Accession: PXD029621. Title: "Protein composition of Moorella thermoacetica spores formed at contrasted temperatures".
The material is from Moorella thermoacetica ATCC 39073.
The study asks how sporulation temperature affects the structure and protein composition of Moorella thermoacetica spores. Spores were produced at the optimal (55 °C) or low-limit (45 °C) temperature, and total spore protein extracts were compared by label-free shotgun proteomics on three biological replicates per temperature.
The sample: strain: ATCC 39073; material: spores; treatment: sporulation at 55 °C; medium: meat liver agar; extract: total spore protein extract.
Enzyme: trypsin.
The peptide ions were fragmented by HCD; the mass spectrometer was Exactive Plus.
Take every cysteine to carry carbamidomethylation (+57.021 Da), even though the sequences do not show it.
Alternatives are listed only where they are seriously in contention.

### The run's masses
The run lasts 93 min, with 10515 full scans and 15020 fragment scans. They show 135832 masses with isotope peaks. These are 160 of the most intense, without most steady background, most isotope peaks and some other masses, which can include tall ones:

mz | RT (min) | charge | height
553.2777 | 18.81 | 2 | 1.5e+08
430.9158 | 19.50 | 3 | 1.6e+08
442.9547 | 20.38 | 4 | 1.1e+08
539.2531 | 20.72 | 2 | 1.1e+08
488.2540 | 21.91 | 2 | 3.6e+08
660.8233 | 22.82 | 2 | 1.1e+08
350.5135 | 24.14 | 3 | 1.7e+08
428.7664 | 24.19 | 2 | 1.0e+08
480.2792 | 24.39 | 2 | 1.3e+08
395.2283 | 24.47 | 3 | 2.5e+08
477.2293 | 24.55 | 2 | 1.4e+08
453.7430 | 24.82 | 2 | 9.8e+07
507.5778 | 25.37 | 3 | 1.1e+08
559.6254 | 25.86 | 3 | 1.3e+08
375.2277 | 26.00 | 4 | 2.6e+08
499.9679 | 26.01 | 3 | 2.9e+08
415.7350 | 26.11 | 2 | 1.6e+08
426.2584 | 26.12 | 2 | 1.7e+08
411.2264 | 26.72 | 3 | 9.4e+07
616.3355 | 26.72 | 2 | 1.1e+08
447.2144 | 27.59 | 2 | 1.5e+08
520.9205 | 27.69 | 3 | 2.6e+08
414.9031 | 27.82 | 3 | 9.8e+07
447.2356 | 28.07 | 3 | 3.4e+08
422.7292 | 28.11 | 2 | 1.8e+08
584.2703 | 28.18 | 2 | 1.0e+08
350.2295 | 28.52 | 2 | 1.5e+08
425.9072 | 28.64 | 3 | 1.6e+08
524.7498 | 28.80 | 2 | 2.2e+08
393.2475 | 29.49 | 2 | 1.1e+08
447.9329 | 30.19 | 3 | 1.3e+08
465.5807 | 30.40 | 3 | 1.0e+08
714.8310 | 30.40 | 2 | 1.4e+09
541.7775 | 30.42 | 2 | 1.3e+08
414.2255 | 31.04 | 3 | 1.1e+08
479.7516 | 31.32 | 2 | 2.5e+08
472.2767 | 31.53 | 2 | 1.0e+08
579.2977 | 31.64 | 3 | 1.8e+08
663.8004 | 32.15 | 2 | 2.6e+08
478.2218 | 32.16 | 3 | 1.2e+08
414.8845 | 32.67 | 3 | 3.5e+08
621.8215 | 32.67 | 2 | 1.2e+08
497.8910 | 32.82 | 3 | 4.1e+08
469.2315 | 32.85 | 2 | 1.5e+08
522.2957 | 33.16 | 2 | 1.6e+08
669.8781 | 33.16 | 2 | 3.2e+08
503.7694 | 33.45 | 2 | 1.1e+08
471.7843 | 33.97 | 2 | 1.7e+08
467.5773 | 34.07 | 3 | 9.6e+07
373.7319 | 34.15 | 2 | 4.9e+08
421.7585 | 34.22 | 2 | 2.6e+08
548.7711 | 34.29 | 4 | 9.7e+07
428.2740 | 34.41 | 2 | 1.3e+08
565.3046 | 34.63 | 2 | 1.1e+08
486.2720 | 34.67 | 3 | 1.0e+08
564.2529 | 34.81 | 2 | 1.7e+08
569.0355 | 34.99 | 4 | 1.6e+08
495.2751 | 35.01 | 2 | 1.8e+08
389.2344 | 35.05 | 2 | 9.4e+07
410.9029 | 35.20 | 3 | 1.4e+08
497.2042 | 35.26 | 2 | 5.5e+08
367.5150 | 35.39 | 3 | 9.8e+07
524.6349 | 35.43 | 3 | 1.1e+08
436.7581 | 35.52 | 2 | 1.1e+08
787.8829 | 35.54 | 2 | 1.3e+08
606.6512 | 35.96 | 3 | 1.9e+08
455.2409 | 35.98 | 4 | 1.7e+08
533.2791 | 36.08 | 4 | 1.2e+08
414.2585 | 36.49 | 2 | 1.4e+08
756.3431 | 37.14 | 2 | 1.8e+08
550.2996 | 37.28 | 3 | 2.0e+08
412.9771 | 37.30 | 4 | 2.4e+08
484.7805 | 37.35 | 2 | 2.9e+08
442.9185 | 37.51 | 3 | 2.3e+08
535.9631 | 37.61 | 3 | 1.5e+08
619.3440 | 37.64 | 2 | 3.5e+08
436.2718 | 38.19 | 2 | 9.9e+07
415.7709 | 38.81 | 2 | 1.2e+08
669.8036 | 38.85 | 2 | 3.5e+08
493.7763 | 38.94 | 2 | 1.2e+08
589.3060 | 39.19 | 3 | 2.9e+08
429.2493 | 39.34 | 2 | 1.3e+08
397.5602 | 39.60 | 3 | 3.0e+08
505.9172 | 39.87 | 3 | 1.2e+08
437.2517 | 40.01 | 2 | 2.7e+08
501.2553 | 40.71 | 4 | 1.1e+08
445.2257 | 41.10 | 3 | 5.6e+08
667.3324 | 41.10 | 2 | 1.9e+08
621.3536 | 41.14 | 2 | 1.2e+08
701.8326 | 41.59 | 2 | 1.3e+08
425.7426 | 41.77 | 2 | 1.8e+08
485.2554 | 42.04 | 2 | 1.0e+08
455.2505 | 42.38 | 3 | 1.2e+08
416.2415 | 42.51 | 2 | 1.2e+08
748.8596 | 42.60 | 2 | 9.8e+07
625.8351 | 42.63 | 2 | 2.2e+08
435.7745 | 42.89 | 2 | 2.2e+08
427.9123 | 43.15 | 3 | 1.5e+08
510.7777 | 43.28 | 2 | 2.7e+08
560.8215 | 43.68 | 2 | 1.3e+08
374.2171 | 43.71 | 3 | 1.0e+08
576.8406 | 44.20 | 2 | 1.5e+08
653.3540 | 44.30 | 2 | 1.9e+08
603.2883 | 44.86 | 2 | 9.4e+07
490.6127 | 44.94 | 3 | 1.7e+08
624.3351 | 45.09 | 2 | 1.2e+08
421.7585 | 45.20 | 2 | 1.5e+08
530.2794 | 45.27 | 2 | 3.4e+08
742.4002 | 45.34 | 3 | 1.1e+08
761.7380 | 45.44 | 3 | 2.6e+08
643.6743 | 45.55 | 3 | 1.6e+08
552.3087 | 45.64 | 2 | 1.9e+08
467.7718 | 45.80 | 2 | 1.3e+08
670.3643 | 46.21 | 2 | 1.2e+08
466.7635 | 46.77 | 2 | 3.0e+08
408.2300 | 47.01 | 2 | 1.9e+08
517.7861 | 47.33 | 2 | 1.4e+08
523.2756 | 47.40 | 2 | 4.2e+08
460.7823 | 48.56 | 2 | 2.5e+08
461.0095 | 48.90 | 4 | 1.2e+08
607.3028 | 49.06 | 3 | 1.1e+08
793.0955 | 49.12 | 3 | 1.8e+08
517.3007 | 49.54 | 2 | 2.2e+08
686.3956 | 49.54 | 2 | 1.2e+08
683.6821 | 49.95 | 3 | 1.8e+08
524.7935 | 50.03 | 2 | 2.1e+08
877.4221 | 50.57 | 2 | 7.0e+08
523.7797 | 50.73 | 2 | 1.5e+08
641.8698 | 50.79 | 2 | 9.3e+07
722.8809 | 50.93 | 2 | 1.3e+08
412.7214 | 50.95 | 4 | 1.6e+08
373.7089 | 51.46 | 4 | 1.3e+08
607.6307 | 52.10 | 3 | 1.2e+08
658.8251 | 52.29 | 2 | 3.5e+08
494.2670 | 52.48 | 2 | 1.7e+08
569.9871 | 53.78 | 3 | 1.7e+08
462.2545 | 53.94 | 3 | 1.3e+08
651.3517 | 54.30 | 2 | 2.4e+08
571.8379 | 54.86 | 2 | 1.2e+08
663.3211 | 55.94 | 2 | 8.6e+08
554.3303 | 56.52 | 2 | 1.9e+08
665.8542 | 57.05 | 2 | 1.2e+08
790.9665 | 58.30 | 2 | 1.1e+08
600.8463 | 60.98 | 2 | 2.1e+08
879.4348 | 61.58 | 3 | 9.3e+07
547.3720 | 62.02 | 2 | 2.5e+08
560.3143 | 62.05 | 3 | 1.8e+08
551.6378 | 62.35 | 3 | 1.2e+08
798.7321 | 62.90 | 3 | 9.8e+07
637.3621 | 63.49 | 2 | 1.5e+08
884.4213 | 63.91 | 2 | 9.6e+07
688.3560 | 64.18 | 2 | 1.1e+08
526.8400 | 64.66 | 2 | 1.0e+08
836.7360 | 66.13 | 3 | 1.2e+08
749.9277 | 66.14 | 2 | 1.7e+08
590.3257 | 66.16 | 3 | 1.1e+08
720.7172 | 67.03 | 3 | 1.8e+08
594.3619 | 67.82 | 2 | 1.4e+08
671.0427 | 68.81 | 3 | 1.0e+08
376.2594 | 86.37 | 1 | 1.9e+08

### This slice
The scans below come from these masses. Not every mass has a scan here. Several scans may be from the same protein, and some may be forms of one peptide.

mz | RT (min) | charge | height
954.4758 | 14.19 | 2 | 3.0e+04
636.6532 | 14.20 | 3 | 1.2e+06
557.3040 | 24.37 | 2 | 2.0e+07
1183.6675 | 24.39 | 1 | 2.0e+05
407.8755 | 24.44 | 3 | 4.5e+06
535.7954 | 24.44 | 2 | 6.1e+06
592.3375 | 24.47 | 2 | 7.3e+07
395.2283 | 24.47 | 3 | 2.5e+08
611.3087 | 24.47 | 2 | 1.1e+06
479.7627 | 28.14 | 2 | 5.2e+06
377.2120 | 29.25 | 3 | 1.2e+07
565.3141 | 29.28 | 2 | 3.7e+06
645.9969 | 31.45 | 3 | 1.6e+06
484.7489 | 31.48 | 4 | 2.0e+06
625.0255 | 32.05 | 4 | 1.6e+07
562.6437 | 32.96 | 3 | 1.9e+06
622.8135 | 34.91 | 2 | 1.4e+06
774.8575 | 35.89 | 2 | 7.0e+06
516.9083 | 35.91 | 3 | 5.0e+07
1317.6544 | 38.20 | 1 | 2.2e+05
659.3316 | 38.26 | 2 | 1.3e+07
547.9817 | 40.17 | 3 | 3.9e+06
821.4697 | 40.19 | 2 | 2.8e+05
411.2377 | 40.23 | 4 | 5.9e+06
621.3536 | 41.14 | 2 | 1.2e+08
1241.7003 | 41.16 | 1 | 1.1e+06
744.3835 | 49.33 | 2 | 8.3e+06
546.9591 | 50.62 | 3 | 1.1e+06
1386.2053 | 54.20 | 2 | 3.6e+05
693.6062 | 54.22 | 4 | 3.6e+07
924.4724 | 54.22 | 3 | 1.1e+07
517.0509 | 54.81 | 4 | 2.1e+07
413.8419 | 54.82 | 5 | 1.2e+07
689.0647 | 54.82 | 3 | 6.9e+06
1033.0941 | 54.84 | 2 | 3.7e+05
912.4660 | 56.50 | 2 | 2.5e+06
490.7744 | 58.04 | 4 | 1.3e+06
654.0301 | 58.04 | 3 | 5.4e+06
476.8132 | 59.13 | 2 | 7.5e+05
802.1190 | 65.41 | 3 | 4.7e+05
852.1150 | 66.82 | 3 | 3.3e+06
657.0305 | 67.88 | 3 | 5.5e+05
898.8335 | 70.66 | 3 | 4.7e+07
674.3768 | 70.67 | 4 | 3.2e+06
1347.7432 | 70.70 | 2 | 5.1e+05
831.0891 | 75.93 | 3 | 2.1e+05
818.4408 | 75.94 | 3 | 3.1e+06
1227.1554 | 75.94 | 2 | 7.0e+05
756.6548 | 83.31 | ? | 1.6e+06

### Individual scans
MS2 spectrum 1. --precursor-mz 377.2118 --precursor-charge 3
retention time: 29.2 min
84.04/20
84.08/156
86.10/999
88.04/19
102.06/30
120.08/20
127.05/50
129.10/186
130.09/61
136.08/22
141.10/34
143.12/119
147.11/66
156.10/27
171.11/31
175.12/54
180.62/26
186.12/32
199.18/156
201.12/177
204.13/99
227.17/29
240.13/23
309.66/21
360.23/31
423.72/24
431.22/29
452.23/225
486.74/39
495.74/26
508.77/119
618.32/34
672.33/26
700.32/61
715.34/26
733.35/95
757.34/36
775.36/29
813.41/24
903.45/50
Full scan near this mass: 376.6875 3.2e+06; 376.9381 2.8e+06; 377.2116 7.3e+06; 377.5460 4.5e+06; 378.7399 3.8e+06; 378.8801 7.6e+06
Best match: ILGIDREEGK
Probability correct: 99%
Protein: 4-hydroxy-3-methylbut-2-enyl diphosphate reductase (ispH, Q2RIU7)
Labelled peaks:
84.04,Imm-E-H2O
84.08,Imm-K-NH3
86.10,Imm-L/I
88.04,Imm-D
102.06,Imm-E
129.10,y1-H2O
130.09,y1-NH3
143.12,int(LG-CO)
147.11,y1
171.11,int(LG)
186.12,y2-H2O
199.18,a2
204.13,y2
227.17,b2
309.66,y5 2+
423.72,y7 2+
452.23,y8 2+
508.77,y9 2+
618.32,y5
715.34,y6-H2O
733.35,y6
903.45,y8

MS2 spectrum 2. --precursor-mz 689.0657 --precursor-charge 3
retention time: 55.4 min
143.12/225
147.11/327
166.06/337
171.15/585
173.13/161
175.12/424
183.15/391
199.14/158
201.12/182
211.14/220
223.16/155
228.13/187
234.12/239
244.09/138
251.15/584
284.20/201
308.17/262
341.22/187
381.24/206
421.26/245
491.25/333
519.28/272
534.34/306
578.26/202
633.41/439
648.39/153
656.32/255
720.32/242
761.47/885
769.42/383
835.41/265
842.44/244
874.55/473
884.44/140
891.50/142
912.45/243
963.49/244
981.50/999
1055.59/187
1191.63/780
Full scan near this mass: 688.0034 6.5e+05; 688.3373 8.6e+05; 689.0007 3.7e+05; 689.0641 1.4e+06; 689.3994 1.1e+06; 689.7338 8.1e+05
Best match: IHGILVQLPLPDHIDEKK
Probability correct: 99%
Protein: Bifunctional protein FolD (folD, Q2RIB4)
Labelled peaks:
147.11,y1
183.15,int(LP-CO)
211.14,int(LP)
223.16,a2
228.13,int(VQ)
251.15,b2
284.20,int(GIL)
308.17,b3
341.22,int(LVQ)
381.24,b7 2+
421.26,b4
491.25,y8 2+
519.28,y4
534.34,b5
578.26,int(PDHID)
633.41,b6
761.47,b7
769.42,y6
874.55,b8
884.44,y7
963.49,y8-H2O
981.50,y8
1191.63,y10

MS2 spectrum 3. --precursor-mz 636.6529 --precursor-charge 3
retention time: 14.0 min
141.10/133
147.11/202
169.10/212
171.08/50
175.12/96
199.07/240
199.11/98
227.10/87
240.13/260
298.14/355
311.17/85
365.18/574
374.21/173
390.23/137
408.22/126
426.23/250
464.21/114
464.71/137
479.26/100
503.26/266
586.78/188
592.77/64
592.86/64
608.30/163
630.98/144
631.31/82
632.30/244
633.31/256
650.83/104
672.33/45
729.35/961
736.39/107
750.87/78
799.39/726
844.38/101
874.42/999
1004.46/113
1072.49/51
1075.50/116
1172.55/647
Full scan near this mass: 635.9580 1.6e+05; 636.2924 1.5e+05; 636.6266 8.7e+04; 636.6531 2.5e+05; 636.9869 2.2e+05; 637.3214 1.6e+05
Best match: [Gln->pyro-Glu]-QAKPAEKPAENQNESGVK
Probability correct: 99%
Protein: 4-hydroxy-3-methylbut-2-enyl diphosphate reductase (ispH, Q2RIU7)
Labelled peaks:
147.11,y1
240.13,b5 2+
298.14,int(PAE)
311.17,b3
390.23,y4
408.22,b4
426.23,int(KPAE)
479.26,b5
586.78,y11 2+
608.30,b6
633.31,y6
650.83,y12 2+
736.39,b7
750.87,y14 2+
799.39,y15 2+
1004.46,y9
1075.50,y10
1172.55,y11

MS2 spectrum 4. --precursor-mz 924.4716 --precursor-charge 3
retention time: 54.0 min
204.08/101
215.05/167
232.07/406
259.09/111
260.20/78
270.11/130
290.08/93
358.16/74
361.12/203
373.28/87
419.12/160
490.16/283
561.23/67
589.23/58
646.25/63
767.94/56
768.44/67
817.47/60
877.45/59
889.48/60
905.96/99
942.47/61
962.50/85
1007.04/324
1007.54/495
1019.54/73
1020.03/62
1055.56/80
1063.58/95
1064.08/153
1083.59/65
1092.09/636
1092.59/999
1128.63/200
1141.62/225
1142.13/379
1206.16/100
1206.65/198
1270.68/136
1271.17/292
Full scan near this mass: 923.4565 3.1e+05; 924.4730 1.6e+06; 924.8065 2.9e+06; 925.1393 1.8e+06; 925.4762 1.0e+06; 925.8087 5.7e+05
Best match: ACEEVGIYSEVHRLPAATSQAELLK
Probability correct: 90%
Protein: Bifunctional protein FolD (folD, Q2RIB4)
Labelled peaks:
204.08,a2
232.07,b2
259.09,int(EE)
260.20,y2
290.08,int(CE)
358.16,int(EEV)
361.12,b3
373.28,y3
419.12,int(CEE)
490.16,b4
561.23,a5
589.23,b5
646.25,b6
767.94,y14 2+
768.44,y14 2+ isotope
817.47,y15 2+
1007.04,y18 2+
1007.54,y18 2+ isotope
1063.58,y19 2+
1064.08,y19 2+ isotope
1083.59,y20-NH3 2+
1092.09,y20 2+
1092.59,y20 2+ isotope
1128.63,y11
1141.62,y21 2+
1142.13,y21 2+ isotope
1206.16,y22 2+
1206.65,y22 2+ isotope

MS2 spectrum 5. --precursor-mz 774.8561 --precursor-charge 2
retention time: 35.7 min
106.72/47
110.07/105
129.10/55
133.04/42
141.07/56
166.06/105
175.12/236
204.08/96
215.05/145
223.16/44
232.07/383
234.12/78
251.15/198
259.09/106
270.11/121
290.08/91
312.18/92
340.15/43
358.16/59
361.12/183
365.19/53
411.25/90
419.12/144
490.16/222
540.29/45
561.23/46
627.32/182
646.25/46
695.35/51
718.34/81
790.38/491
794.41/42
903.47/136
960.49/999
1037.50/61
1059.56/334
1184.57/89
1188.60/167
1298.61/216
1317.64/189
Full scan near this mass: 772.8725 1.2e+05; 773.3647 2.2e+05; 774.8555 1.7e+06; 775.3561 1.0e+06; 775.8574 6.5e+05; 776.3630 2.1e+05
Relative to scan 4, this peptide measures about 1222.70 Da lighter. Shared peaks include that scan's b2, b3, b4 and b6.
Best match: ACEEVGIYSEVHR
Probability correct: 99%
Protein: Bifunctional protein FolD (folD, Q2RIB4)
Labelled peaks:
110.07,Imm-H
133.04,Imm-C(cam)
175.12,y1
204.08,a2
232.07,b2
259.09,int(EE)
290.08,int(CE)
312.18,y2
340.15,int(EEV-H2O)
358.16,int(EEV)
361.12,b3
411.25,y3
419.12,int(CEE)
490.16,b4
540.29,y4
627.32,y5
646.25,b6
790.38,y6
903.47,y7
960.49,y8
1059.56,y9
1188.60,y10
1317.64,y11
Looks chimeric with: IHNFNEVAQGYTR, 2+, precursor 774.88. Ions: b2 251.15, b3 365.19, y6 695.35, y7 794.41, y9 1037.50, y10 1184.57, y11 1298.61

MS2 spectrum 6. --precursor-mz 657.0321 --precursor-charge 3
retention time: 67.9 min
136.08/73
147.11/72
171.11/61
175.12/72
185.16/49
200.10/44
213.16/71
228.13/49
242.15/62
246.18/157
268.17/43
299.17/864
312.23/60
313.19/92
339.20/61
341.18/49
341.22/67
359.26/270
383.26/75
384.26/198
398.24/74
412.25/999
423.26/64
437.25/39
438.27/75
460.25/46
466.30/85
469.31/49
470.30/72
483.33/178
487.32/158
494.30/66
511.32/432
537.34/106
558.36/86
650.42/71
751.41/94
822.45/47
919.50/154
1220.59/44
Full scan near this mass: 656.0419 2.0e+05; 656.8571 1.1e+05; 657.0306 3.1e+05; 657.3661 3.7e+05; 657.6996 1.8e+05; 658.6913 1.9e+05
Best match: PGLAVVLVGEDPASQVYVR
Probability correct: 99%
Protein: Bifunctional protein FolD (folD, Q2RIB4)
Labelled peaks:
136.08,Imm-Y
175.12,y1
268.17,b3
339.20,b4
437.25,y3
438.27,b5
460.25,y8 2+
537.34,b6
650.42,b7
751.41,y6
822.45,y7
919.50,y8
1220.59,y11

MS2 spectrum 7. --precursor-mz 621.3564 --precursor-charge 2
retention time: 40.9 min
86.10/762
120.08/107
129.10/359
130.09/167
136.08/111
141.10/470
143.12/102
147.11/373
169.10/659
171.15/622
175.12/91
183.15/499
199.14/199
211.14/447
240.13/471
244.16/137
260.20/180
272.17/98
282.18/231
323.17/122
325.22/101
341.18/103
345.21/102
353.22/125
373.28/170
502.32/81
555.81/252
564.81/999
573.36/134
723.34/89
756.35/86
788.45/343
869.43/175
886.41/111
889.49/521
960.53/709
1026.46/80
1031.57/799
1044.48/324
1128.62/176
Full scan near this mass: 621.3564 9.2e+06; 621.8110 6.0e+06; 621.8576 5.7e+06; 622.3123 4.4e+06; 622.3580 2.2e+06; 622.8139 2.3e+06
Compared with scan 4, this peptide measures about 1529.69 Da lighter. Recurring here: scan 4's y2, y3 and y11.
Best match: LPAATSQAELLK
Probability correct: 99%
Protein: Bifunctional protein FolD (folD, Q2RIB4)
Labelled peaks:
86.10,Imm-L/I
129.10,y1-H2O
130.09,y1-NH3
141.10,int(PA-CO)
147.11,y1
169.10,int(PA)
183.15,a2
211.14,b2
240.13,int(PAA)
260.20,y2
282.18,b3
325.22,a4
341.18,int(PAAT)
353.22,b4
373.28,y3
502.32,y4
555.81,y11-H2O 2+
564.81,y11 2+
573.36,y5
788.45,y7
869.43,b9
889.49,y8
960.53,y9
1031.57,y10
1128.62,y11
Looks chimeric with: VVGTYCAFTPK, 2+, precursor 621.81. Ions: b2 199.14, y2 244.16, y3 345.21, y6 723.34, y7 886.41, y9 1044.48

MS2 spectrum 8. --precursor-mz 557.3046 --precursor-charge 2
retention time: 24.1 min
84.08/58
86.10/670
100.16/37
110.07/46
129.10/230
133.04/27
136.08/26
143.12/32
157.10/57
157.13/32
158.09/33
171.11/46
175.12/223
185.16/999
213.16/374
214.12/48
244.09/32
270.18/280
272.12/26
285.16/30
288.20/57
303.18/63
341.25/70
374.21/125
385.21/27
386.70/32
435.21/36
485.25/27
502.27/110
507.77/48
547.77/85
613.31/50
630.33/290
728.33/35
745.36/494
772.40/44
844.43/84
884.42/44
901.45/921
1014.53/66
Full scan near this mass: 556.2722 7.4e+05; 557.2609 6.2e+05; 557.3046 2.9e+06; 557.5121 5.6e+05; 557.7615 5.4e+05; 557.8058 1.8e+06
Best match: VLGVDQQAQR
Probability correct: 99%
Protein: 4-hydroxy-3-methylbut-2-enyl diphosphate reductase (ispH, Q2RIU7)
Labelled peaks:
86.10,Imm-L/I
129.10,int(GV-CO)
143.12,int(LG-CO)
157.10,int(GV)
158.09,y1-NH3
171.11,int(LG)
175.12,y1
185.16,a2
213.16,b2
244.09,int(DQ)
270.18,b3
272.12,int(GVD)
303.18,y2
374.21,y3
385.21,int(LGVD)
485.25,y4-NH3
502.27,y4
507.77,y9 2+
613.31,y5-NH3
630.33,y5
728.33,y6-NH3
745.36,y6
844.43,y7
884.42,y8-NH3
901.45,y8
1014.53,y9

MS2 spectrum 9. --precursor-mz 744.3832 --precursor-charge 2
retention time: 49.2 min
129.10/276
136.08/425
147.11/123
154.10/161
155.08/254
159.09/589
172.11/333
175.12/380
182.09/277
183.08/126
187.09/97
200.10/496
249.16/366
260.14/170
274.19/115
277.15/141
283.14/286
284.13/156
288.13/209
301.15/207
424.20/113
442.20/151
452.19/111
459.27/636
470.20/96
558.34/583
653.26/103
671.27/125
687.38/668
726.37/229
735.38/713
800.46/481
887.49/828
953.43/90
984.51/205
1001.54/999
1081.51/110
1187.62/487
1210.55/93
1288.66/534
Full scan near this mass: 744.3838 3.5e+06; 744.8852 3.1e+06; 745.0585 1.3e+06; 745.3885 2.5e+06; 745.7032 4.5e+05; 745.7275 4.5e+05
Best match: QATWNSLEVGQVR
Probability correct: 99%
Protein: 4-hydroxy-3-methylbut-2-enyl diphosphate reductase (ispH, Q2RIU7)
Labelled peaks:
159.09,Imm-W
172.11,a2
175.12,y1
182.09,b2-H2O
183.08,b2-NH3
200.10,b2
260.14,int(TW-CO)
274.19,y2
283.14,b3-H2O
284.13,b3-NH3
288.13,int(TW)
459.27,y4
470.20,b4-NH3
558.34,y5
671.27,b6-NH3
687.38,y6
735.38,p-H2O 2+
800.46,y7
887.49,y8
984.51,y9-NH3
1001.54,y9
1187.62,y10
1288.66,y11

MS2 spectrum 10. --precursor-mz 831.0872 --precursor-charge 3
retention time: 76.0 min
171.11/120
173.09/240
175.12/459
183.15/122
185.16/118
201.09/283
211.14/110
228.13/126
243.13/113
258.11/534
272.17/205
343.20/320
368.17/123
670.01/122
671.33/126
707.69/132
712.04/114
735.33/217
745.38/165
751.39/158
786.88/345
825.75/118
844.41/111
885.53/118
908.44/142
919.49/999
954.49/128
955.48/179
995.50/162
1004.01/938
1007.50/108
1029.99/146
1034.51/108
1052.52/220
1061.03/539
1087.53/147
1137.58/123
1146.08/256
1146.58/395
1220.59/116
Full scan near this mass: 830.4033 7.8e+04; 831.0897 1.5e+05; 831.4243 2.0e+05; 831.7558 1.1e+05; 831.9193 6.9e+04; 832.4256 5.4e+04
Best match: AEGINPGLAVVLVGEDPASQVYVR with a calcium ion in place of two protons (+37.947 Da) (unlocalised)
Probability correct: 40%
Alternatives: another sequence or form (60%)
Protein: Bifunctional protein FolD (folD, Q2RIB4), if the peptide is right
Labelled peaks:
171.11,int(GI)
173.09,a2
175.12,y1
201.09,b2
228.13,int(IN)
258.11,b3
745.38,y21 3+
919.49,y8
955.48,y18 2+
995.50,y19-NH3 2+
1004.01,y19 2+
1052.52,y20-NH3 2+
1061.03,y20 2+
1137.58,y22-NH3 2+
1146.08,y22 2+
1146.58,y22 2+ isotope

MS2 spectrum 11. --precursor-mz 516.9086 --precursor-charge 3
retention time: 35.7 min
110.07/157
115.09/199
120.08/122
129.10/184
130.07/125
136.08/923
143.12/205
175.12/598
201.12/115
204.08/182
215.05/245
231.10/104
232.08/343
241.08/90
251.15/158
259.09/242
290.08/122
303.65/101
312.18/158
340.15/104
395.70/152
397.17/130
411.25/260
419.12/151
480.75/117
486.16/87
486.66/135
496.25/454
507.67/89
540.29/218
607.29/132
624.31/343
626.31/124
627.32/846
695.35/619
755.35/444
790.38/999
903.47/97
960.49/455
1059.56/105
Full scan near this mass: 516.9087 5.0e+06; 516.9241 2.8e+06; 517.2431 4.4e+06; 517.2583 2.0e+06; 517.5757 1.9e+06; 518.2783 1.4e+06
The same neutral mass as scan 5, at another charge and at about the same time. Recurring here: scan 5's y2, y3, y4, y5, y6, y7, y8 and y9.
Best match: ACEEVGIYSEVHR
Probability correct: 99%
Protein: Bifunctional protein FolD (folD, Q2RIB4)
Labelled peaks:
110.07,Imm-H
136.08,Imm-Y
175.12,y1
204.08,a2
231.10,int(EE-CO)
232.08,b2
241.08,int(EE-H2O)
259.09,int(EE)
290.08,int(CE)
312.18,y2
395.70,y6 2+
411.25,y3
419.12,int(CEE)
480.75,y8 2+
540.29,y4
627.32,y5
790.38,y6
903.47,y7
960.49,y8
1059.56,y9
Looks chimeric with: IHNFNEVAQGYTR, 3+, precursor 516.92. Ions: b2 251.15, y4 496.25, y5 624.31, b5 626.31, y6 695.35, b6 755.35

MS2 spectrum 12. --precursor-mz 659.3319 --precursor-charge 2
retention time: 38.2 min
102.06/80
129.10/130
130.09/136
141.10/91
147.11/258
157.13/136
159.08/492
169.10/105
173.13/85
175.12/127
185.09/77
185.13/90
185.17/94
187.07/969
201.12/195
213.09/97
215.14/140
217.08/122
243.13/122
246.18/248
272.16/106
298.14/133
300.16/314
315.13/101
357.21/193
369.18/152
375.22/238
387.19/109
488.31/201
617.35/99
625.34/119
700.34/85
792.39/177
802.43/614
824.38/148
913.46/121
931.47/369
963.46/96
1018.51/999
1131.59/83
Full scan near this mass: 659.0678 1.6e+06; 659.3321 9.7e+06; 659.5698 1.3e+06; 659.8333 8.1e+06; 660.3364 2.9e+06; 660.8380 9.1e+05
Best match: DALSEGQEIEVK
Probability correct: 99%
Protein: 4-hydroxy-3-methylbut-2-enyl diphosphate reductase (ispH, Q2RIU7)
Labelled peaks:
102.06,Imm-E
129.10,y1-H2O
130.09,y1-NH3
147.11,y1
157.13,int(AL-CO)
159.08,a2
173.13,int(LS-CO)
185.13,int(AL)
187.07,b2
201.12,int(LS)
215.14,int(EI-CO)
217.08,int(SE)
243.13,int(EI)
246.18,y2
272.16,a3
300.16,b3
315.13,int(EGQ)
357.21,y3-H2O
369.18,b4-H2O
375.22,y3
387.19,b4
488.31,y4
617.35,y5
802.43,y7
913.46,y8-H2O
931.47,y8
1018.51,y9
1131.59,y10

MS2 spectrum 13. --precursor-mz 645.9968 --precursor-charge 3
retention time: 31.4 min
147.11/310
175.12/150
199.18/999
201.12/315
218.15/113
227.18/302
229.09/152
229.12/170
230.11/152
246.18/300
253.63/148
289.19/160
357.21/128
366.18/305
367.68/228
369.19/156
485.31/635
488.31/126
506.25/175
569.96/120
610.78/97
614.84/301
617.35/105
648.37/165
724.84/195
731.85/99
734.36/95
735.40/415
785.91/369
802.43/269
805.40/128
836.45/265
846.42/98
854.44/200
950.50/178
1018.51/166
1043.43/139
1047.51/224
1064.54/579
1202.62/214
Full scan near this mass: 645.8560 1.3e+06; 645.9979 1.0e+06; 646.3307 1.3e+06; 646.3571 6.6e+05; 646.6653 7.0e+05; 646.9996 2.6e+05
Relative to scan 12, this peptide measures about 618.32 Da heavier. Shared peaks include scan 12's y1, y2, y4, y5, y7 and y9. Shifted by that mass: scan 12's b2 to 805.40 (b7 here).
Best match: VEHPRDALSEGQEIEVK
Probability correct: 99%
Protein: 4-hydroxy-3-methylbut-2-enyl diphosphate reductase (ispH, Q2RIU7)
Labelled peaks:
147.11,y1
201.12,a2
229.12,b2
246.18,y2
357.21,y3-H2O
366.18,b3
367.68,b6 2+
369.19,int(PRD)
488.31,y4
506.25,int(HPRD)
569.96,y15 3+
617.35,y5
724.84,b13 2+
734.36,b6
785.91,y14 2+
802.43,y7
805.40,b7
854.44,y15 2+
1018.51,y9
1202.62,y11
Looks chimeric with: IINNTSYPVAAK, 2+, precursor 645.86. Ions: y2 218.15, b2 227.18, y3 289.19, y5 485.31, y6 648.37, y7 735.40, y8 836.45, y9 950.50, y10 1064.54

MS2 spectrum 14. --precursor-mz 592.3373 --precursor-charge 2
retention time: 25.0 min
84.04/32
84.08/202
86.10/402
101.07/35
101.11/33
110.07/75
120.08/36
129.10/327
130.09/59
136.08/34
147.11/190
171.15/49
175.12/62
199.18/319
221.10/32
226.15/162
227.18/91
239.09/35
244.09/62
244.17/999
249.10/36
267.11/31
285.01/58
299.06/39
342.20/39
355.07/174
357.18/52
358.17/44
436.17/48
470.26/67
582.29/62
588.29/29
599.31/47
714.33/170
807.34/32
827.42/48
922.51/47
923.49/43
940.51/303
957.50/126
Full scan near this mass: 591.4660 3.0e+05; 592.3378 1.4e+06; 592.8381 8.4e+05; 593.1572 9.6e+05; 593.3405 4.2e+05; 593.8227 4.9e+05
Best match: LIDQLNKDPK
Probability correct: 99%
Protein: Bifunctional protein FolD (folD, Q2RIB4)
Labelled peaks:
84.04,Imm-Q-NH3
84.08,Imm-K-NH3
86.10,Imm-L/I
101.07,Imm-Q
101.11,Imm-K
129.10,y1-H2O
130.09,y1-NH3
147.11,y1
199.18,a2
226.15,y2-H2O
227.18,b2
244.09,int(DQ)
244.17,y2
342.20,b3
357.18,int(IDQ)
358.17,int(NKD)
470.26,b4
922.51,b8-H2O
923.49,b8-NH3
940.51,b8
957.50,y8

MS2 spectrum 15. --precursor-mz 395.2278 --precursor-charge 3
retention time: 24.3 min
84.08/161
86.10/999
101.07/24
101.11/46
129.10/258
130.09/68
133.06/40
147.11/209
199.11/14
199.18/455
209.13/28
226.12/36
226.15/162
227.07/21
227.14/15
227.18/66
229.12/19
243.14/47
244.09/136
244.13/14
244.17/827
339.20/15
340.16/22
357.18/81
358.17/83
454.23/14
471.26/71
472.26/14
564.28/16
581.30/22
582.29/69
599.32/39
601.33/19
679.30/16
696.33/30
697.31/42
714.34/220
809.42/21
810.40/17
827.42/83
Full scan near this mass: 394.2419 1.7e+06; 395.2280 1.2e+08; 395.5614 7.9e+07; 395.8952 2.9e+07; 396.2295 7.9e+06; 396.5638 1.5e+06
Same neutral mass as scan 14, at another charge. Shared peaks include scan 14's b2, y1 and y2.
Best match: LIDQLNKDPK
Probability correct: 90%
Protein: Bifunctional protein FolD (folD, Q2RIB4)
Labelled peaks:
84.08,Imm-K-NH3
86.10,Imm-L/I
101.07,Imm-Q
101.11,Imm-K
129.10,y1-H2O
130.09,y1-NH3
147.11,y1
199.18,a2
226.15,y2-H2O
227.14,y2-NH3
227.18,b2
229.12,int(ID)
243.14,int(NK)
244.09,int(DQ)
244.17,y2
357.18,int(IDQ)
358.17,int(NKD)
601.33,y5

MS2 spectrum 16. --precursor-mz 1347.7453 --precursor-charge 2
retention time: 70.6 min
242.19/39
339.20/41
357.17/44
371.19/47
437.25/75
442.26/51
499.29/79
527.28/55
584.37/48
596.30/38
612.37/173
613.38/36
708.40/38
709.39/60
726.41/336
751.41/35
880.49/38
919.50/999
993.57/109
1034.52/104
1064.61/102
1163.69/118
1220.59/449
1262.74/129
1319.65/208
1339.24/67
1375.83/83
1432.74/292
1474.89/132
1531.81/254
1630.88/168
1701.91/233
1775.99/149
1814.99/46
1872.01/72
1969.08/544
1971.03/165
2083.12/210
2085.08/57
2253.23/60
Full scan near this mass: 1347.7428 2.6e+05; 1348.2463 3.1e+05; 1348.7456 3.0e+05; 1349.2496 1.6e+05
Compared with scan 6, the neutral mass is about 725.40 Da heavier. Shared peaks include scan 6's y3, y6, y8 and y11. Shifted by that mass: scan 6's b3 to 993.57 (b10 here), b4 to 1064.61 (b11 here), b6 to 1262.74 (b13 here), b7 to 1375.83 (b14 here).
Best match: LKAEGINPGLAVVLVGEDPASQVYVR
Probability correct: 99%
Protein: Bifunctional protein FolD (folD, Q2RIB4)
Labelled peaks:
242.19,b2
339.20,int(PGLA)
371.19,int(AEGI)
437.25,y3
442.26,b4
499.29,b5
584.37,a6
612.37,b6
708.40,b7-H2O
709.39,b7-NH3
726.41,b7
751.41,y6
880.49,b9
919.50,y8
993.57,b10
1034.52,y9
1064.61,b11
1220.59,y11
1262.74,b13
1319.65,y12
1339.24,p-NH3 2+
1375.83,b14
1432.74,y13
1474.89,b15
1531.81,y14
1630.88,y15
1701.91,y16
1775.99,b18
1814.99,y17
1872.01,y18
1969.08,y19
2083.12,y20
2253.23,y22

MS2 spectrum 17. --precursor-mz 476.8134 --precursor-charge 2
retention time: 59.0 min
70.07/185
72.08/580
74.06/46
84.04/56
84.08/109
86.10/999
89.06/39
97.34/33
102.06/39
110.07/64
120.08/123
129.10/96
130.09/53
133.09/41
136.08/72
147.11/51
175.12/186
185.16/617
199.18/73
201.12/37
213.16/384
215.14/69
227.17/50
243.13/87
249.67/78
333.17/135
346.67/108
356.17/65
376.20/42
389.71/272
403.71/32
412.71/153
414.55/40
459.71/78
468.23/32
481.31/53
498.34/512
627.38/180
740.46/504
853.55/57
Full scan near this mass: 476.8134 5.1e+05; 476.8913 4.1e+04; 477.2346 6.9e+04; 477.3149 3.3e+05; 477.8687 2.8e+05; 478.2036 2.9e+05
Best match: VLLEPLLR
Probability correct: 50%
Alternatives: VLIEPLLR (50%)
The I/L forms fit the peaks equally well.
Protein: Molybdopterin molybdenumtransferase (Moth_2137, Q2RGL0)
Labelled peaks, assuming the first:
70.07,Imm-P
72.08,Imm-V
84.04,Imm-E-H2O
86.10,Imm-L/I
102.06,Imm-E
175.12,y1
185.16,a2
199.18,int(LL-CO)
213.16,b2
215.14,int(LE-CO)
227.17,int(LL)
243.13,int(LE)
249.67,y4 2+
481.31,y4-NH3
498.34,y4
627.38,y5
740.46,y6
853.55,y7

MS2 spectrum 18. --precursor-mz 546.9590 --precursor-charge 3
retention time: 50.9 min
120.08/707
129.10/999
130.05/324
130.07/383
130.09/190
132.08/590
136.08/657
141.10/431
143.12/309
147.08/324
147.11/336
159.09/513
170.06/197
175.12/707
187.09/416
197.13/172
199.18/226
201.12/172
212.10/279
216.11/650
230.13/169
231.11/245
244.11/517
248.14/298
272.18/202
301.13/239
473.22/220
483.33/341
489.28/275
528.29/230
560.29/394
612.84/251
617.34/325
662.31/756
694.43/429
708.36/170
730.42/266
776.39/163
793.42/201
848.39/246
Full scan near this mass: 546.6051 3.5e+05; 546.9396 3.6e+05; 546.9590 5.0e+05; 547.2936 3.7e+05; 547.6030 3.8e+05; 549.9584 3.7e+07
Best match: KQLLPNPWDTAAER
Probability correct: 90%
Protein: 4-hydroxy-3-methylbut-2-enyl diphosphate reductase (ispH, Q2RIU7)
Labelled peaks:
120.08,b2-H2O 2+
159.09,Imm-W
175.12,y1
473.22,y8 2+
483.33,b4
489.28,b8 2+
662.31,y6
694.43,b6
848.39,y7

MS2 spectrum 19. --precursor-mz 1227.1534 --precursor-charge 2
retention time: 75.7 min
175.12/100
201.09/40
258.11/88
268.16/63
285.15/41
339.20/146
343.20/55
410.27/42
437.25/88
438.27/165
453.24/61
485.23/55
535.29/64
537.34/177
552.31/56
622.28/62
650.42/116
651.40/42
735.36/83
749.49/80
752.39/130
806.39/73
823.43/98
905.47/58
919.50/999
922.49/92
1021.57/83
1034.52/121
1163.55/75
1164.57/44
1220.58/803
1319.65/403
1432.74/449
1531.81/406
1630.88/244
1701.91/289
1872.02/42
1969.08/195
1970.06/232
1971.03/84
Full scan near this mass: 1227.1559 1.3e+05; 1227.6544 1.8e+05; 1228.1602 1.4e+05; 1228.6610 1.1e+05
Relative to scan 16, this peptide measures about 241.18 Da lighter. Recurring here: that scan's y11, y12, y13, y14, y15, y16, y18 and y19. Moved by the same mass: that scan's b4 to 201.09 (b2 here), b5 to 258.11 (b3 here), b10 to 752.39 (b8 here), b11 to 823.43 (b9 here), b13 to 1021.57 (b11 here).
Best match: AEGINPGLAVVLVGEDPASQVYVR
Probability correct: 99%
Protein: Bifunctional protein FolD (folD, Q2RIB4)
Labelled peaks:
175.12,y1
201.09,b2
258.11,b3
268.16,int(PGL)
285.15,int(GIN)
339.20,int(PGLA)
437.25,y3
438.27,int(PGLAV)
537.34,int(PGLAVV)
622.28,b7-NH3
735.36,b8-NH3
752.39,b8
823.43,b9
905.47,b10-NH3
919.50,y8
922.49,b10
1021.57,b11
1034.52,y9
1220.58,y11
1319.65,y12
1432.74,y13
1531.81,y14
1630.88,y15
1701.91,y16
1872.02,y18
1969.08,y19

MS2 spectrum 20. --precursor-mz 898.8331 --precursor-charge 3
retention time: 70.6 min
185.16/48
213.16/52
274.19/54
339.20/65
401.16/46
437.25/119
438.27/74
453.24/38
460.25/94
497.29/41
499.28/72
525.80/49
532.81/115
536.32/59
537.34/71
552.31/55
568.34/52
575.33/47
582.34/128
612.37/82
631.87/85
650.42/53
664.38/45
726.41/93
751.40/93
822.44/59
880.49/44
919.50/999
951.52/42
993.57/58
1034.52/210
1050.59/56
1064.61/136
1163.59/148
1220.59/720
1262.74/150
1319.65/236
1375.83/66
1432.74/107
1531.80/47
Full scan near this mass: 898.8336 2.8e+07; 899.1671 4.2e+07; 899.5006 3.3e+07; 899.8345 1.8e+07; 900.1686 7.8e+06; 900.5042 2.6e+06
Same neutral mass as scan 16, in a different charge state and at about the same time. The peaks in common include that scan's y3, y6, y8, y9, y11, y12, y13 and y14.
Best match: LKAEGINPGLAVVLVGEDPASQVYVR
Probability correct: 99%
Protein: Bifunctional protein FolD (folD, Q2RIB4)
Labelled peaks:
185.16,int(VL-CO)
213.16,int(VL)
274.19,y2
339.20,int(PGLA)
401.16,int(VGED)
437.25,y3
438.27,int(PGLAV)
460.25,y8 2+
497.29,b10 2+
499.28,b5
532.81,b11 2+
536.32,y4
537.34,int(PGLAVV)
582.34,b12 2+
612.37,b6
631.87,b13 2+
664.38,y5
726.41,b7
751.40,y6
822.44,y7
880.49,b9
919.50,y8
993.57,b10
1034.52,y9
1064.61,b11
1220.59,y11
1262.74,b13
1319.65,y12
1375.83,b14
1432.74,y13
1531.80,y14

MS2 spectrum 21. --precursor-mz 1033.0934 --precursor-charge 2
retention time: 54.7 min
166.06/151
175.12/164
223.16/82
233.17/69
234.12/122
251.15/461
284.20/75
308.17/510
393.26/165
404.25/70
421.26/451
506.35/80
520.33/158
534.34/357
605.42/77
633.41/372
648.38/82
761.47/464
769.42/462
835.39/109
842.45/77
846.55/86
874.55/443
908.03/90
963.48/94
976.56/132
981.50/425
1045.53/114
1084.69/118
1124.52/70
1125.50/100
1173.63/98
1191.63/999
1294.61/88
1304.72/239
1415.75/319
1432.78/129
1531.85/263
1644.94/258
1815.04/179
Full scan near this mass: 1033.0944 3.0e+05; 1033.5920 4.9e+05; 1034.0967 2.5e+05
Same neutral mass as scan 2, at another charge. Shared peaks include scan 2's b4, b5, b6, b7, b8, y6, y8 and y10.
Best match: IHGILVQLPLPDHIDEKK
Probability correct: 99%
Protein: Bifunctional protein FolD (folD, Q2RIB4)
Labelled peaks:
223.16,a2
251.15,b2
284.20,int(GIL)
308.17,b3
393.26,a4
404.25,y3
421.26,b4
506.35,a5
534.34,b5
605.42,a6
633.41,b6
761.47,b7
769.42,y6
874.55,b8
908.03,y16 2+
963.48,y8-H2O
976.56,y17 2+
981.50,y8
1084.69,b10
1173.63,y10-H2O
1191.63,y10
1304.72,y11
1415.75,y12-NH3
1432.78,y12
1531.85,y13
1644.94,y14
1815.04,y16

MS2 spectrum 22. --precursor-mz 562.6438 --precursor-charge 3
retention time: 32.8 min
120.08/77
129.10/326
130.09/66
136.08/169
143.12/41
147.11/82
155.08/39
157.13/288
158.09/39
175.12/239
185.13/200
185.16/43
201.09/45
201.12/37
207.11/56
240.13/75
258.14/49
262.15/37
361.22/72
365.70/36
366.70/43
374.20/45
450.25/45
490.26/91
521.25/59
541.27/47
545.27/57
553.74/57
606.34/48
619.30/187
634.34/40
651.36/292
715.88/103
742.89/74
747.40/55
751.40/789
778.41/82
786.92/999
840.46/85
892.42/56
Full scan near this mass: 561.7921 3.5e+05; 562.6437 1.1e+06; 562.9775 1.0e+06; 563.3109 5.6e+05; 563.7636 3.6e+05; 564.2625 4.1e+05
Best match: IAAEVRAEVKEEVSR
Probability correct: 99%
Protein: Bifunctional protein FolD (folD, Q2RIB4)
Labelled peaks:
157.13,a2
158.09,y1-NH3
175.12,y1
185.13,b2
201.09,int(AE)
240.13,int(KE-H2O)
258.14,int(KE)
262.15,y2
361.22,y3
374.20,y6 2+
490.26,y4
619.30,y5
651.36,y11 2+
715.88,y12 2+
742.89,y13-NH3 2+
747.40,y6
751.40,y13 2+
778.41,y14-NH3 2+
786.92,y14 2+
840.46,b8

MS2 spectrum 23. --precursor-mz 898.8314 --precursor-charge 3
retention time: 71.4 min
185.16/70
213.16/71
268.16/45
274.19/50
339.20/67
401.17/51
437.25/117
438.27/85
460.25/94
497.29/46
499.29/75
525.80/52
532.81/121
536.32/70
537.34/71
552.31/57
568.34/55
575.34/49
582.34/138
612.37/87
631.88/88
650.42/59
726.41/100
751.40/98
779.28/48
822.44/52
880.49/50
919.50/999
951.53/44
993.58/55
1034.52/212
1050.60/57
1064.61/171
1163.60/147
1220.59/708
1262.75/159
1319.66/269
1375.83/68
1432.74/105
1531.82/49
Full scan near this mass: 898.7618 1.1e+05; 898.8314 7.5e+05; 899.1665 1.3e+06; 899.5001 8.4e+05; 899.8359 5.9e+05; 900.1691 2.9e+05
The same neutral mass as scan 16, in a different charge state. Shared peaks include that scan's b14, y3, y6, y8, y9, y11, y12 and y13.
Best match: LKAEGINPGLAVVLVGEDPASQVYVR
Probability correct: 99%
Protein: Bifunctional protein FolD (folD, Q2RIB4)
Labelled peaks:
185.16,int(VL-CO)
213.16,int(VL)
268.16,int(PGL)
274.19,y2
339.20,int(PGLA)
401.17,int(VGED)
437.25,y3
438.27,int(PGLAV)
460.25,y8 2+
497.29,b10 2+
499.29,b5
532.81,b11 2+
536.32,y4
537.34,int(PGLAVV)
582.34,b12 2+
612.37,b6
631.88,b13 2+
726.41,b7
751.40,y6
822.44,y7
880.49,b9
919.50,y8
993.58,b10
1034.52,y9
1064.61,b11
1220.59,y11
1262.75,b13
1319.66,y12
1375.83,b14
1432.74,y13

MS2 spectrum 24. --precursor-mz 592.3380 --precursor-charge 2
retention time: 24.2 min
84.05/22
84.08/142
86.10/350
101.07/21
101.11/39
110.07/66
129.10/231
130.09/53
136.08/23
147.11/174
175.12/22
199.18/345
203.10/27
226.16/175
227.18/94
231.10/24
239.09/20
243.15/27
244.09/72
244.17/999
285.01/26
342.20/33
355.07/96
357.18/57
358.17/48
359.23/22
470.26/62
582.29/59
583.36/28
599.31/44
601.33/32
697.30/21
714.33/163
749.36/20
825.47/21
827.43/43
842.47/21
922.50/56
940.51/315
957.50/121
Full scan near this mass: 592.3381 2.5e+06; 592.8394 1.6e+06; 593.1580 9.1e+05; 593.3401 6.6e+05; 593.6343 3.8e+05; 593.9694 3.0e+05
Same neutral mass as scan 15, in a different charge state and at about the same time. Shared peaks include that scan's b2, y1, y2 and y5.
Best match: LIDQLNKDPK
Probability correct: 99%
Protein: Bifunctional protein FolD (folD, Q2RIB4)
Labelled peaks:
84.05,Imm-Q-NH3
84.08,Imm-K-NH3
86.10,Imm-L/I
101.07,Imm-Q
101.11,Imm-K
129.10,y1-H2O
130.09,y1-NH3
147.11,y1
199.18,a2
226.16,y2-H2O
227.18,b2
243.15,int(NK)
244.09,int(DQ)
244.17,y2
342.20,b3
357.18,int(IDQ)
358.17,int(NKD)
470.26,b4
601.33,y5
842.47,y7
922.50,b8-H2O
940.51,b8
957.50,y8

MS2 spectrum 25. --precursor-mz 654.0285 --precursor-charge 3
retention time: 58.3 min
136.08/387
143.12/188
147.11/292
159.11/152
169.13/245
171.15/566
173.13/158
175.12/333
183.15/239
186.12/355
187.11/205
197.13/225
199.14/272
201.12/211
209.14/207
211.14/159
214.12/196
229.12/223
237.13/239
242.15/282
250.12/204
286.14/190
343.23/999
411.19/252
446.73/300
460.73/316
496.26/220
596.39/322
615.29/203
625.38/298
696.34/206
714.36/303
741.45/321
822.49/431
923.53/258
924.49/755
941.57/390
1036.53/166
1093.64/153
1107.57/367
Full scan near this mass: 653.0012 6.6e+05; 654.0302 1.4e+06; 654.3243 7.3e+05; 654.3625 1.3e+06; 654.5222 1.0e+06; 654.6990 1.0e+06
Best match: HVDKPEDVVSIGDIIPVK
Probability correct: 90%
Protein: 4-hydroxy-3-methylbut-2-enyl diphosphate reductase (ispH, Q2RIU7)
Labelled peaks:
147.11,y1
209.14,a2
237.13,b2
286.14,int(IGD)
343.23,y3
411.19,b7 2+
460.73,b8 2+
696.34,b13 2+
741.45,y7
941.57,y9
Looks chimeric with: LQVEGLDIAVTPEPPVKR, 3+, precursor 654.37. Ions: y1 175.12, b2 242.15, y5 596.39, y7 822.49, y8 923.53, y10 1093.64

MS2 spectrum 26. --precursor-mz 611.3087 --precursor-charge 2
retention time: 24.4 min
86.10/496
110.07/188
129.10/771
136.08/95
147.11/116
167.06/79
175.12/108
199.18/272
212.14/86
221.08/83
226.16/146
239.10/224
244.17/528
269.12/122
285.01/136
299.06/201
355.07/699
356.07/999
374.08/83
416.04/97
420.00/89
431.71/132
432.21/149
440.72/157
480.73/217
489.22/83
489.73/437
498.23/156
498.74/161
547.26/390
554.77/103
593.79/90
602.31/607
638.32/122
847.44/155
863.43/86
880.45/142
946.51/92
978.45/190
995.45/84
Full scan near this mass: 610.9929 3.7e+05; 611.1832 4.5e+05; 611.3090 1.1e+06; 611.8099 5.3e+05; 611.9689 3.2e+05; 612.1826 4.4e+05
Relative to scan 24, this peptide measures about 37.94 Da heavier. The peaks in common include that scan's y1 and y2. Shifted by that mass: that scan's b8 to 978.45, y8 to 995.45.
Best match: LIDQLNKDPK with a calcium ion in place of two protons (+37.947 Da) (unlocalised)
Probability correct: 90%
Protein: Bifunctional protein FolD (folD, Q2RIB4)
Labelled peaks:
86.10,Imm-L/I
129.10,y1-H2O
147.11,y1
199.18,a2
226.16,y2-H2O
244.17,y2
432.21,b7 2+
480.73,b8-H2O 2+
489.22,y8-H2O 2+
489.73,b8 2+
498.23,y8 2+
554.77,y9 2+
602.31,p-H2O 2+
863.43,b7
978.45,b8
995.45,y8

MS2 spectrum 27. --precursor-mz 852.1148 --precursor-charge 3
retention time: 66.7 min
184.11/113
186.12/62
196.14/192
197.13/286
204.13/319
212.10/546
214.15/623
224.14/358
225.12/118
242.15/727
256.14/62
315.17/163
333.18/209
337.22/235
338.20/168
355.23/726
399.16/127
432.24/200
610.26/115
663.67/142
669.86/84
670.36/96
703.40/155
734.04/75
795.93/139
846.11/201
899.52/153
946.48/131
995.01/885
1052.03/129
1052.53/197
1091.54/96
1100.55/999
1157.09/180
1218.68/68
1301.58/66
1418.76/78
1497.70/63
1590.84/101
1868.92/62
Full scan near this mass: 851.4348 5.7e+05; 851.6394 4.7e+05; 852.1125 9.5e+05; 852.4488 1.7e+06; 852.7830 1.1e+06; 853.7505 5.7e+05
Best match: QLLPNPWDTAAERYPVGTIVEGK
Probability correct: 99%
Protein: 4-hydroxy-3-methylbut-2-enyl diphosphate reductase (ispH, Q2RIU7)
Labelled peaks:
184.11,int(PN-CO)
186.12,y2-H2O
197.13,int(PV)
204.13,y2
212.10,int(PN)
214.15,a2
224.14,b2-H2O
225.12,b2-NH3
242.15,b2
315.17,y3-H2O
333.18,y3
337.22,b3-H2O
338.20,b3-NH3
355.23,b3
399.16,int(PWD)
432.24,y4
610.26,int(PNPWD)
703.40,y7
734.04,y20 3+
795.93,y15 2+
846.11,p-H2O 3+
899.52,y9
946.48,y17 2+
995.01,y18 2+
1052.03,y19 2+
1052.53,y19 2+ isotope
1091.54,y20-H2O 2+
1100.55,y20 2+
1157.09,y21 2+
1218.68,y11
1418.76,y13
1590.84,y15

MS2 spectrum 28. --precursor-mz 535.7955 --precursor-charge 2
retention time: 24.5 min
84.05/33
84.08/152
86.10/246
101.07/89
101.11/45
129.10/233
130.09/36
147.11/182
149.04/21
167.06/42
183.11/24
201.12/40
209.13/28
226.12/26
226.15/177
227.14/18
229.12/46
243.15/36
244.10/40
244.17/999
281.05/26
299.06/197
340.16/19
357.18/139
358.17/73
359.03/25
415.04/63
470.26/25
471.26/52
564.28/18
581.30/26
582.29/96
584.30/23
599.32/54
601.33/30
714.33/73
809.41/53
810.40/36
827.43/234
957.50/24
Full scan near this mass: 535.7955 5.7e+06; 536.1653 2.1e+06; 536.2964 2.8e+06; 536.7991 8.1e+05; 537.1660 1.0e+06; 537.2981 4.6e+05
Relative to scan 14, the neutral mass is about 113.08 Da lighter. The two peak together, so the shorter may have broken off the longer in the ion source. Recurring here: scan 14's y1, y2 and y8. Shifted by that mass: scan 14's b3 to 229.12 (b2 here), b4 to 357.18 (b3 here), b8 to 827.43 (b7 here).
Best match: IDQLNKDPK
Probability correct: 99%
Protein: Bifunctional protein FolD (folD, Q2RIB4)
Labelled peaks:
84.05,Imm-Q-NH3
84.08,Imm-K-NH3
86.10,Imm-L/I
101.07,Imm-Q
101.11,Imm-K
129.10,y1-H2O
130.09,y1-NH3
147.11,y1
201.12,a2
226.15,y2-H2O
227.14,y2-NH3
229.12,b2
243.15,int(NK)
244.10,int(DQ)
244.17,y2
357.18,b3
358.17,int(NKD)
470.26,b4
584.30,b5
601.33,y5
809.41,b7-H2O
810.40,b7-NH3
827.43,b7
957.50,y8

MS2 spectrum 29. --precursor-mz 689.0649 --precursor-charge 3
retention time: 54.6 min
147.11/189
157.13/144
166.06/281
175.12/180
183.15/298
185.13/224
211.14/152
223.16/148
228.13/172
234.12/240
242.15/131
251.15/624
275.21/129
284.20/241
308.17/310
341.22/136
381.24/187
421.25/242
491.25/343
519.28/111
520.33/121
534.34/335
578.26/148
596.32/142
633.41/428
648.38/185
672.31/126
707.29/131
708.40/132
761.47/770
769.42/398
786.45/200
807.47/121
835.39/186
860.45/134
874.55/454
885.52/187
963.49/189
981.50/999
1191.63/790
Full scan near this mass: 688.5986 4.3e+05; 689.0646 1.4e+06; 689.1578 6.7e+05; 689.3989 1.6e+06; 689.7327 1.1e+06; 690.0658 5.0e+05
The same neutral mass as scan 21, in a different charge state and at about the same time. Shared peaks include scan 21's b4, b5, b6, b7, b8, y6, y8 and y10.
Best match: IHGILVQLPLPDHIDEKK
Probability correct: 99%
Protein: Bifunctional protein FolD (folD, Q2RIB4)
Labelled peaks:
147.11,y1
183.15,int(LP-CO)
211.14,int(LP)
223.16,a2
228.13,int(VQ)
242.15,int(QL)
251.15,b2
275.21,y2
284.20,int(GIL)
308.17,b3
341.22,int(LVQ)
381.24,b7 2+
421.25,b4
491.25,y8 2+
519.28,y4
534.34,b5
578.26,int(PDHID)
596.32,y10 2+
633.41,b6
707.29,int(PDHIDE)
761.47,b7
769.42,y6
874.55,b8
963.49,y8-H2O
981.50,y8
1191.63,y10

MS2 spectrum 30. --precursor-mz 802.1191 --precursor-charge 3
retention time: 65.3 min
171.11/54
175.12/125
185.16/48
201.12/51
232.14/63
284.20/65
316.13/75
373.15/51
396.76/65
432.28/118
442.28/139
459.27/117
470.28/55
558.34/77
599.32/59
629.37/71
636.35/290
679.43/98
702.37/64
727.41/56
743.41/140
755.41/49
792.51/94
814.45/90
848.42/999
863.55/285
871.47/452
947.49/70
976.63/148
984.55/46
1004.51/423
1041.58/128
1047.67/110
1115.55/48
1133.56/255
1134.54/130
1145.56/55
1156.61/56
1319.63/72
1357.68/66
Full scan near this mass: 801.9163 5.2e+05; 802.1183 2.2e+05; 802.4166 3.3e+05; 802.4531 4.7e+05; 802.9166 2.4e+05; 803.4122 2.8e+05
Best match: NLRPVVLAIASNDGLGANAVNLGR
Probability correct: 99%
Protein: Flavoprotein (Moth_1065, Q2RJL0)
Labelled peaks:
171.11,int(GL)
175.12,y1
232.14,y2
284.20,int(VLA)
396.76,b7 2+
432.28,b8 2+
459.27,y4
558.34,y5
629.37,y6
679.43,b6
743.41,y7
792.51,b7
814.45,y8
863.55,b8
871.47,y9
976.63,b9
984.55,y10
1041.58,y11
1047.67,b10
1156.61,y12
1357.68,y14

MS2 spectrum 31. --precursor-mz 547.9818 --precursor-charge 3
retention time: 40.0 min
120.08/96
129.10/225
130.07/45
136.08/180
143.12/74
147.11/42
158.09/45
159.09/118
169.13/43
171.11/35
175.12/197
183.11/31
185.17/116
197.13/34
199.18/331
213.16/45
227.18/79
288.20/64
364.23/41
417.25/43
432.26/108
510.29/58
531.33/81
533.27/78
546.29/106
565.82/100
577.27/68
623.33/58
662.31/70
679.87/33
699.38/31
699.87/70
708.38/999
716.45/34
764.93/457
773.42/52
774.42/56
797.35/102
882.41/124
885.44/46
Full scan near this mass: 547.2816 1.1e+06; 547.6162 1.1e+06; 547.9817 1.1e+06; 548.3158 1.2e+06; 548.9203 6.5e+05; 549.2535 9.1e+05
Relative to scan 1, this peptide measures about 512.31 Da heavier. Recurring here: scan 1's b2. Shifted by that mass, divided by the ion's charge: that scan's y2 to 716.45 (y7 here), y5 2+ to 565.82 (y10 2+ here), y7 2+ to 679.87 (y12 2+ here), y8 2+ to 708.38 (y13 2+ here), y9 2+ to 764.93 (y14 2+ here).
Best match: ILGIDREEGKVSLGR
Probability correct: 99%
Protein: 4-hydroxy-3-methylbut-2-enyl diphosphate reductase (ispH, Q2RIU7)
Labelled peaks:
143.12,int(LG-CO)
158.09,y1-NH3
171.11,int(LG)
175.12,y1
199.18,a2
227.18,b2
432.26,y4
510.29,y14 3+
531.33,y5
565.82,y10 2+
623.33,y11 2+
679.87,y12 2+
699.38,y13-H2O 2+
699.87,y13-NH3 2+
708.38,y13 2+
716.45,y7
764.93,y14 2+

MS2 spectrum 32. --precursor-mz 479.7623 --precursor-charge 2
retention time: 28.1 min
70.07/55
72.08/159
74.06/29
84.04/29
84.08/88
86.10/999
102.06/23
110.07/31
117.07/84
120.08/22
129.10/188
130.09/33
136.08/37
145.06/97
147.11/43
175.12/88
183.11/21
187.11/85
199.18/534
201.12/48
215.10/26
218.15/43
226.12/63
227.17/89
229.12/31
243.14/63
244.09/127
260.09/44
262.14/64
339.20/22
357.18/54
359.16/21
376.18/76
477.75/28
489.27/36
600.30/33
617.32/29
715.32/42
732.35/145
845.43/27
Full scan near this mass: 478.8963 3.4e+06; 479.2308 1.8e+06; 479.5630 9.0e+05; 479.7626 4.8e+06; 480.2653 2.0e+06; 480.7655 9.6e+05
Compared with scan 24, this peptide measures about 225.15 Da lighter. The peaks in common include that scan's b2. Moved by the same mass: scan 24's y5 to 376.18 (y3 here), y7 to 617.32 (y5 here), y8 to 732.35 (y6 here).
Best match: LIDQLNKD
Probability correct: 99%
Protein: Bifunctional protein FolD (folD, Q2RIB4)
Labelled peaks:
84.04,Imm-Q-NH3
84.08,Imm-K-NH3
86.10,Imm-L/I
199.18,a2
201.12,int(ID-CO)
227.17,b2
229.12,int(ID)
243.14,int(NK)
244.09,int(DQ)
262.14,y2
357.18,int(IDQ)
359.16,y3-NH3
376.18,y3
489.27,y4
600.30,y5-NH3
617.32,y5
715.32,y6-NH3
732.35,y6
845.43,y7

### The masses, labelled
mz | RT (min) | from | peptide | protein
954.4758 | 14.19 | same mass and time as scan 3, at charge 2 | [Gln->pyro-Glu]-QAKPAEKPAENQNESGVK | ispH
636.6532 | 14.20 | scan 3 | [Gln->pyro-Glu]-QAKPAEKPAENQNESGVK | ispH
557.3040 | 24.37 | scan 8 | VLGVDQQAQR | ispH
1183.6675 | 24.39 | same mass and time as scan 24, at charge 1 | LIDQLNKDPK | folD
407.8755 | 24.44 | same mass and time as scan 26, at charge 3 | LIDQLNKDPK, carrying a calcium ion in place of two protons (+37.947 Da) at an undetermined site | folD
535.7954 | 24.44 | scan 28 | IDQLNKDPK | folD
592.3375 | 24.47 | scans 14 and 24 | LIDQLNKDPK | folD
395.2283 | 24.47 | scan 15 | LIDQLNKDPK | folD
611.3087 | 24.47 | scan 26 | LIDQLNKDPK with a calcium ion in place of two protons (+37.947 Da); the site is not settled | folD
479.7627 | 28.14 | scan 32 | LIDQLNKD | folD
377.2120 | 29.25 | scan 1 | ILGIDREEGK | ispH
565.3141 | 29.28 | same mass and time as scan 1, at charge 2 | ILGIDREEGK | ispH
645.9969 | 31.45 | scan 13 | VEHPRDALSEGQEIEVK | ispH
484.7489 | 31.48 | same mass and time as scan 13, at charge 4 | VEHPRDALSEGQEIEVK | ispH
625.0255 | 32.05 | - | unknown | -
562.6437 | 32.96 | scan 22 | IAAEVRAEVKEEVSR | folD
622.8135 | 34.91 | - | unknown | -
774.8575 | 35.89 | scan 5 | ACEEVGIYSEVHR | folD
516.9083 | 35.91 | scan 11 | ACEEVGIYSEVHR | folD
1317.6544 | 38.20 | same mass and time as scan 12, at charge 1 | DALSEGQEIEVK | ispH
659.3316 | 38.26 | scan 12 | DALSEGQEIEVK | ispH
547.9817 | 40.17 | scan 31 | ILGIDREEGKVSLGR | ispH
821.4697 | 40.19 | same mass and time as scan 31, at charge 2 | ILGIDREEGKVSLGR | ispH
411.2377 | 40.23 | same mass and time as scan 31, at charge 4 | ILGIDREEGKVSLGR | ispH
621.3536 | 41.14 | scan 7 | LPAATSQAELLK | folD
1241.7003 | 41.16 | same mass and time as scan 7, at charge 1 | LPAATSQAELLK | folD
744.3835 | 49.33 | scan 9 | QATWNSLEVGQVR | ispH
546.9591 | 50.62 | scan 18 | KQLLPNPWDTAAER | ispH
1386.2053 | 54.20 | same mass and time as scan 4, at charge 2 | ACEEVGIYSEVHRLPAATSQAELLK | folD
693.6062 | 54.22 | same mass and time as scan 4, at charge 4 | ACEEVGIYSEVHRLPAATSQAELLK | folD
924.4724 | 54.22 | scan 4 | ACEEVGIYSEVHRLPAATSQAELLK | folD
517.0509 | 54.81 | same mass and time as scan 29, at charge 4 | IHGILVQLPLPDHIDEKK | folD
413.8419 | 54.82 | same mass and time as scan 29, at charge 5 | IHGILVQLPLPDHIDEKK | folD
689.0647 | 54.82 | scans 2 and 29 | IHGILVQLPLPDHIDEKK | folD
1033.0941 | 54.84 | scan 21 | IHGILVQLPLPDHIDEKK | folD
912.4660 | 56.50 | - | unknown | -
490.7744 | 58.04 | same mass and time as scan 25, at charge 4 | HVDKPEDVVSIGDIIPVK | ispH
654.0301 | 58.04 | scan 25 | HVDKPEDVVSIGDIIPVK | ispH
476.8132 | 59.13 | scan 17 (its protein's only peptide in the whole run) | VLLEPLLR (I or L uncertain) | Molybdopterin molybdenumtransferase (Q2RGL0) (rests on one peptide)
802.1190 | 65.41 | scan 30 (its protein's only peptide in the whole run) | NLRPVVLAIASNDGLGANAVNLGR | Flavoprotein (Q2RJL0) (rests on one peptide)
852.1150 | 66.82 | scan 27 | QLLPNPWDTAAERYPVGTIVEGK | ispH
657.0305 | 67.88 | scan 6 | PGLAVVLVGEDPASQVYVR | folD
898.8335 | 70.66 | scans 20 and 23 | LKAEGINPGLAVVLVGEDPASQVYVR | folD
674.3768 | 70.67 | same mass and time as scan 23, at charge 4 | LKAEGINPGLAVVLVGEDPASQVYVR | folD
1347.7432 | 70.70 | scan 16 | LKAEGINPGLAVVLVGEDPASQVYVR | folD
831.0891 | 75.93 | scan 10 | AEGINPGLAVVLVGEDPASQVYVR with a calcium ion in place of two protons (+37.947 Da); the site is not settled (only a guess) | folD, if the peptide is right
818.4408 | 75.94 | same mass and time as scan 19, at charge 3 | AEGINPGLAVVLVGEDPASQVYVR | folD
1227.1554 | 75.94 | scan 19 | AEGINPGLAVVLVGEDPASQVYVR | folD
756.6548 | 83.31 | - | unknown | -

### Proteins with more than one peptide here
- Scans 1, 3, 8, 9, 12, 13, 18, 25, 27 and 31: 10 peptides of 4-hydroxy-3-methylbut-2-enyl diphosphate reductase (ispH, Q2RIU7). These scans cover residues 529-541, 574-629, 659-686 and 702-719 of its 736 residues.
- Scans 2, 4, 5, 6, 7, 11, 14, 15, 16, 19, 20, 21, 22, 23, 24, 26, 28, 29 and 32: 11 peptides of Bifunctional protein FolD (folD, Q2RIB4). These scans cover residues 11-51 and 56-108 of its 280 residues. Scan 10 may belong here too.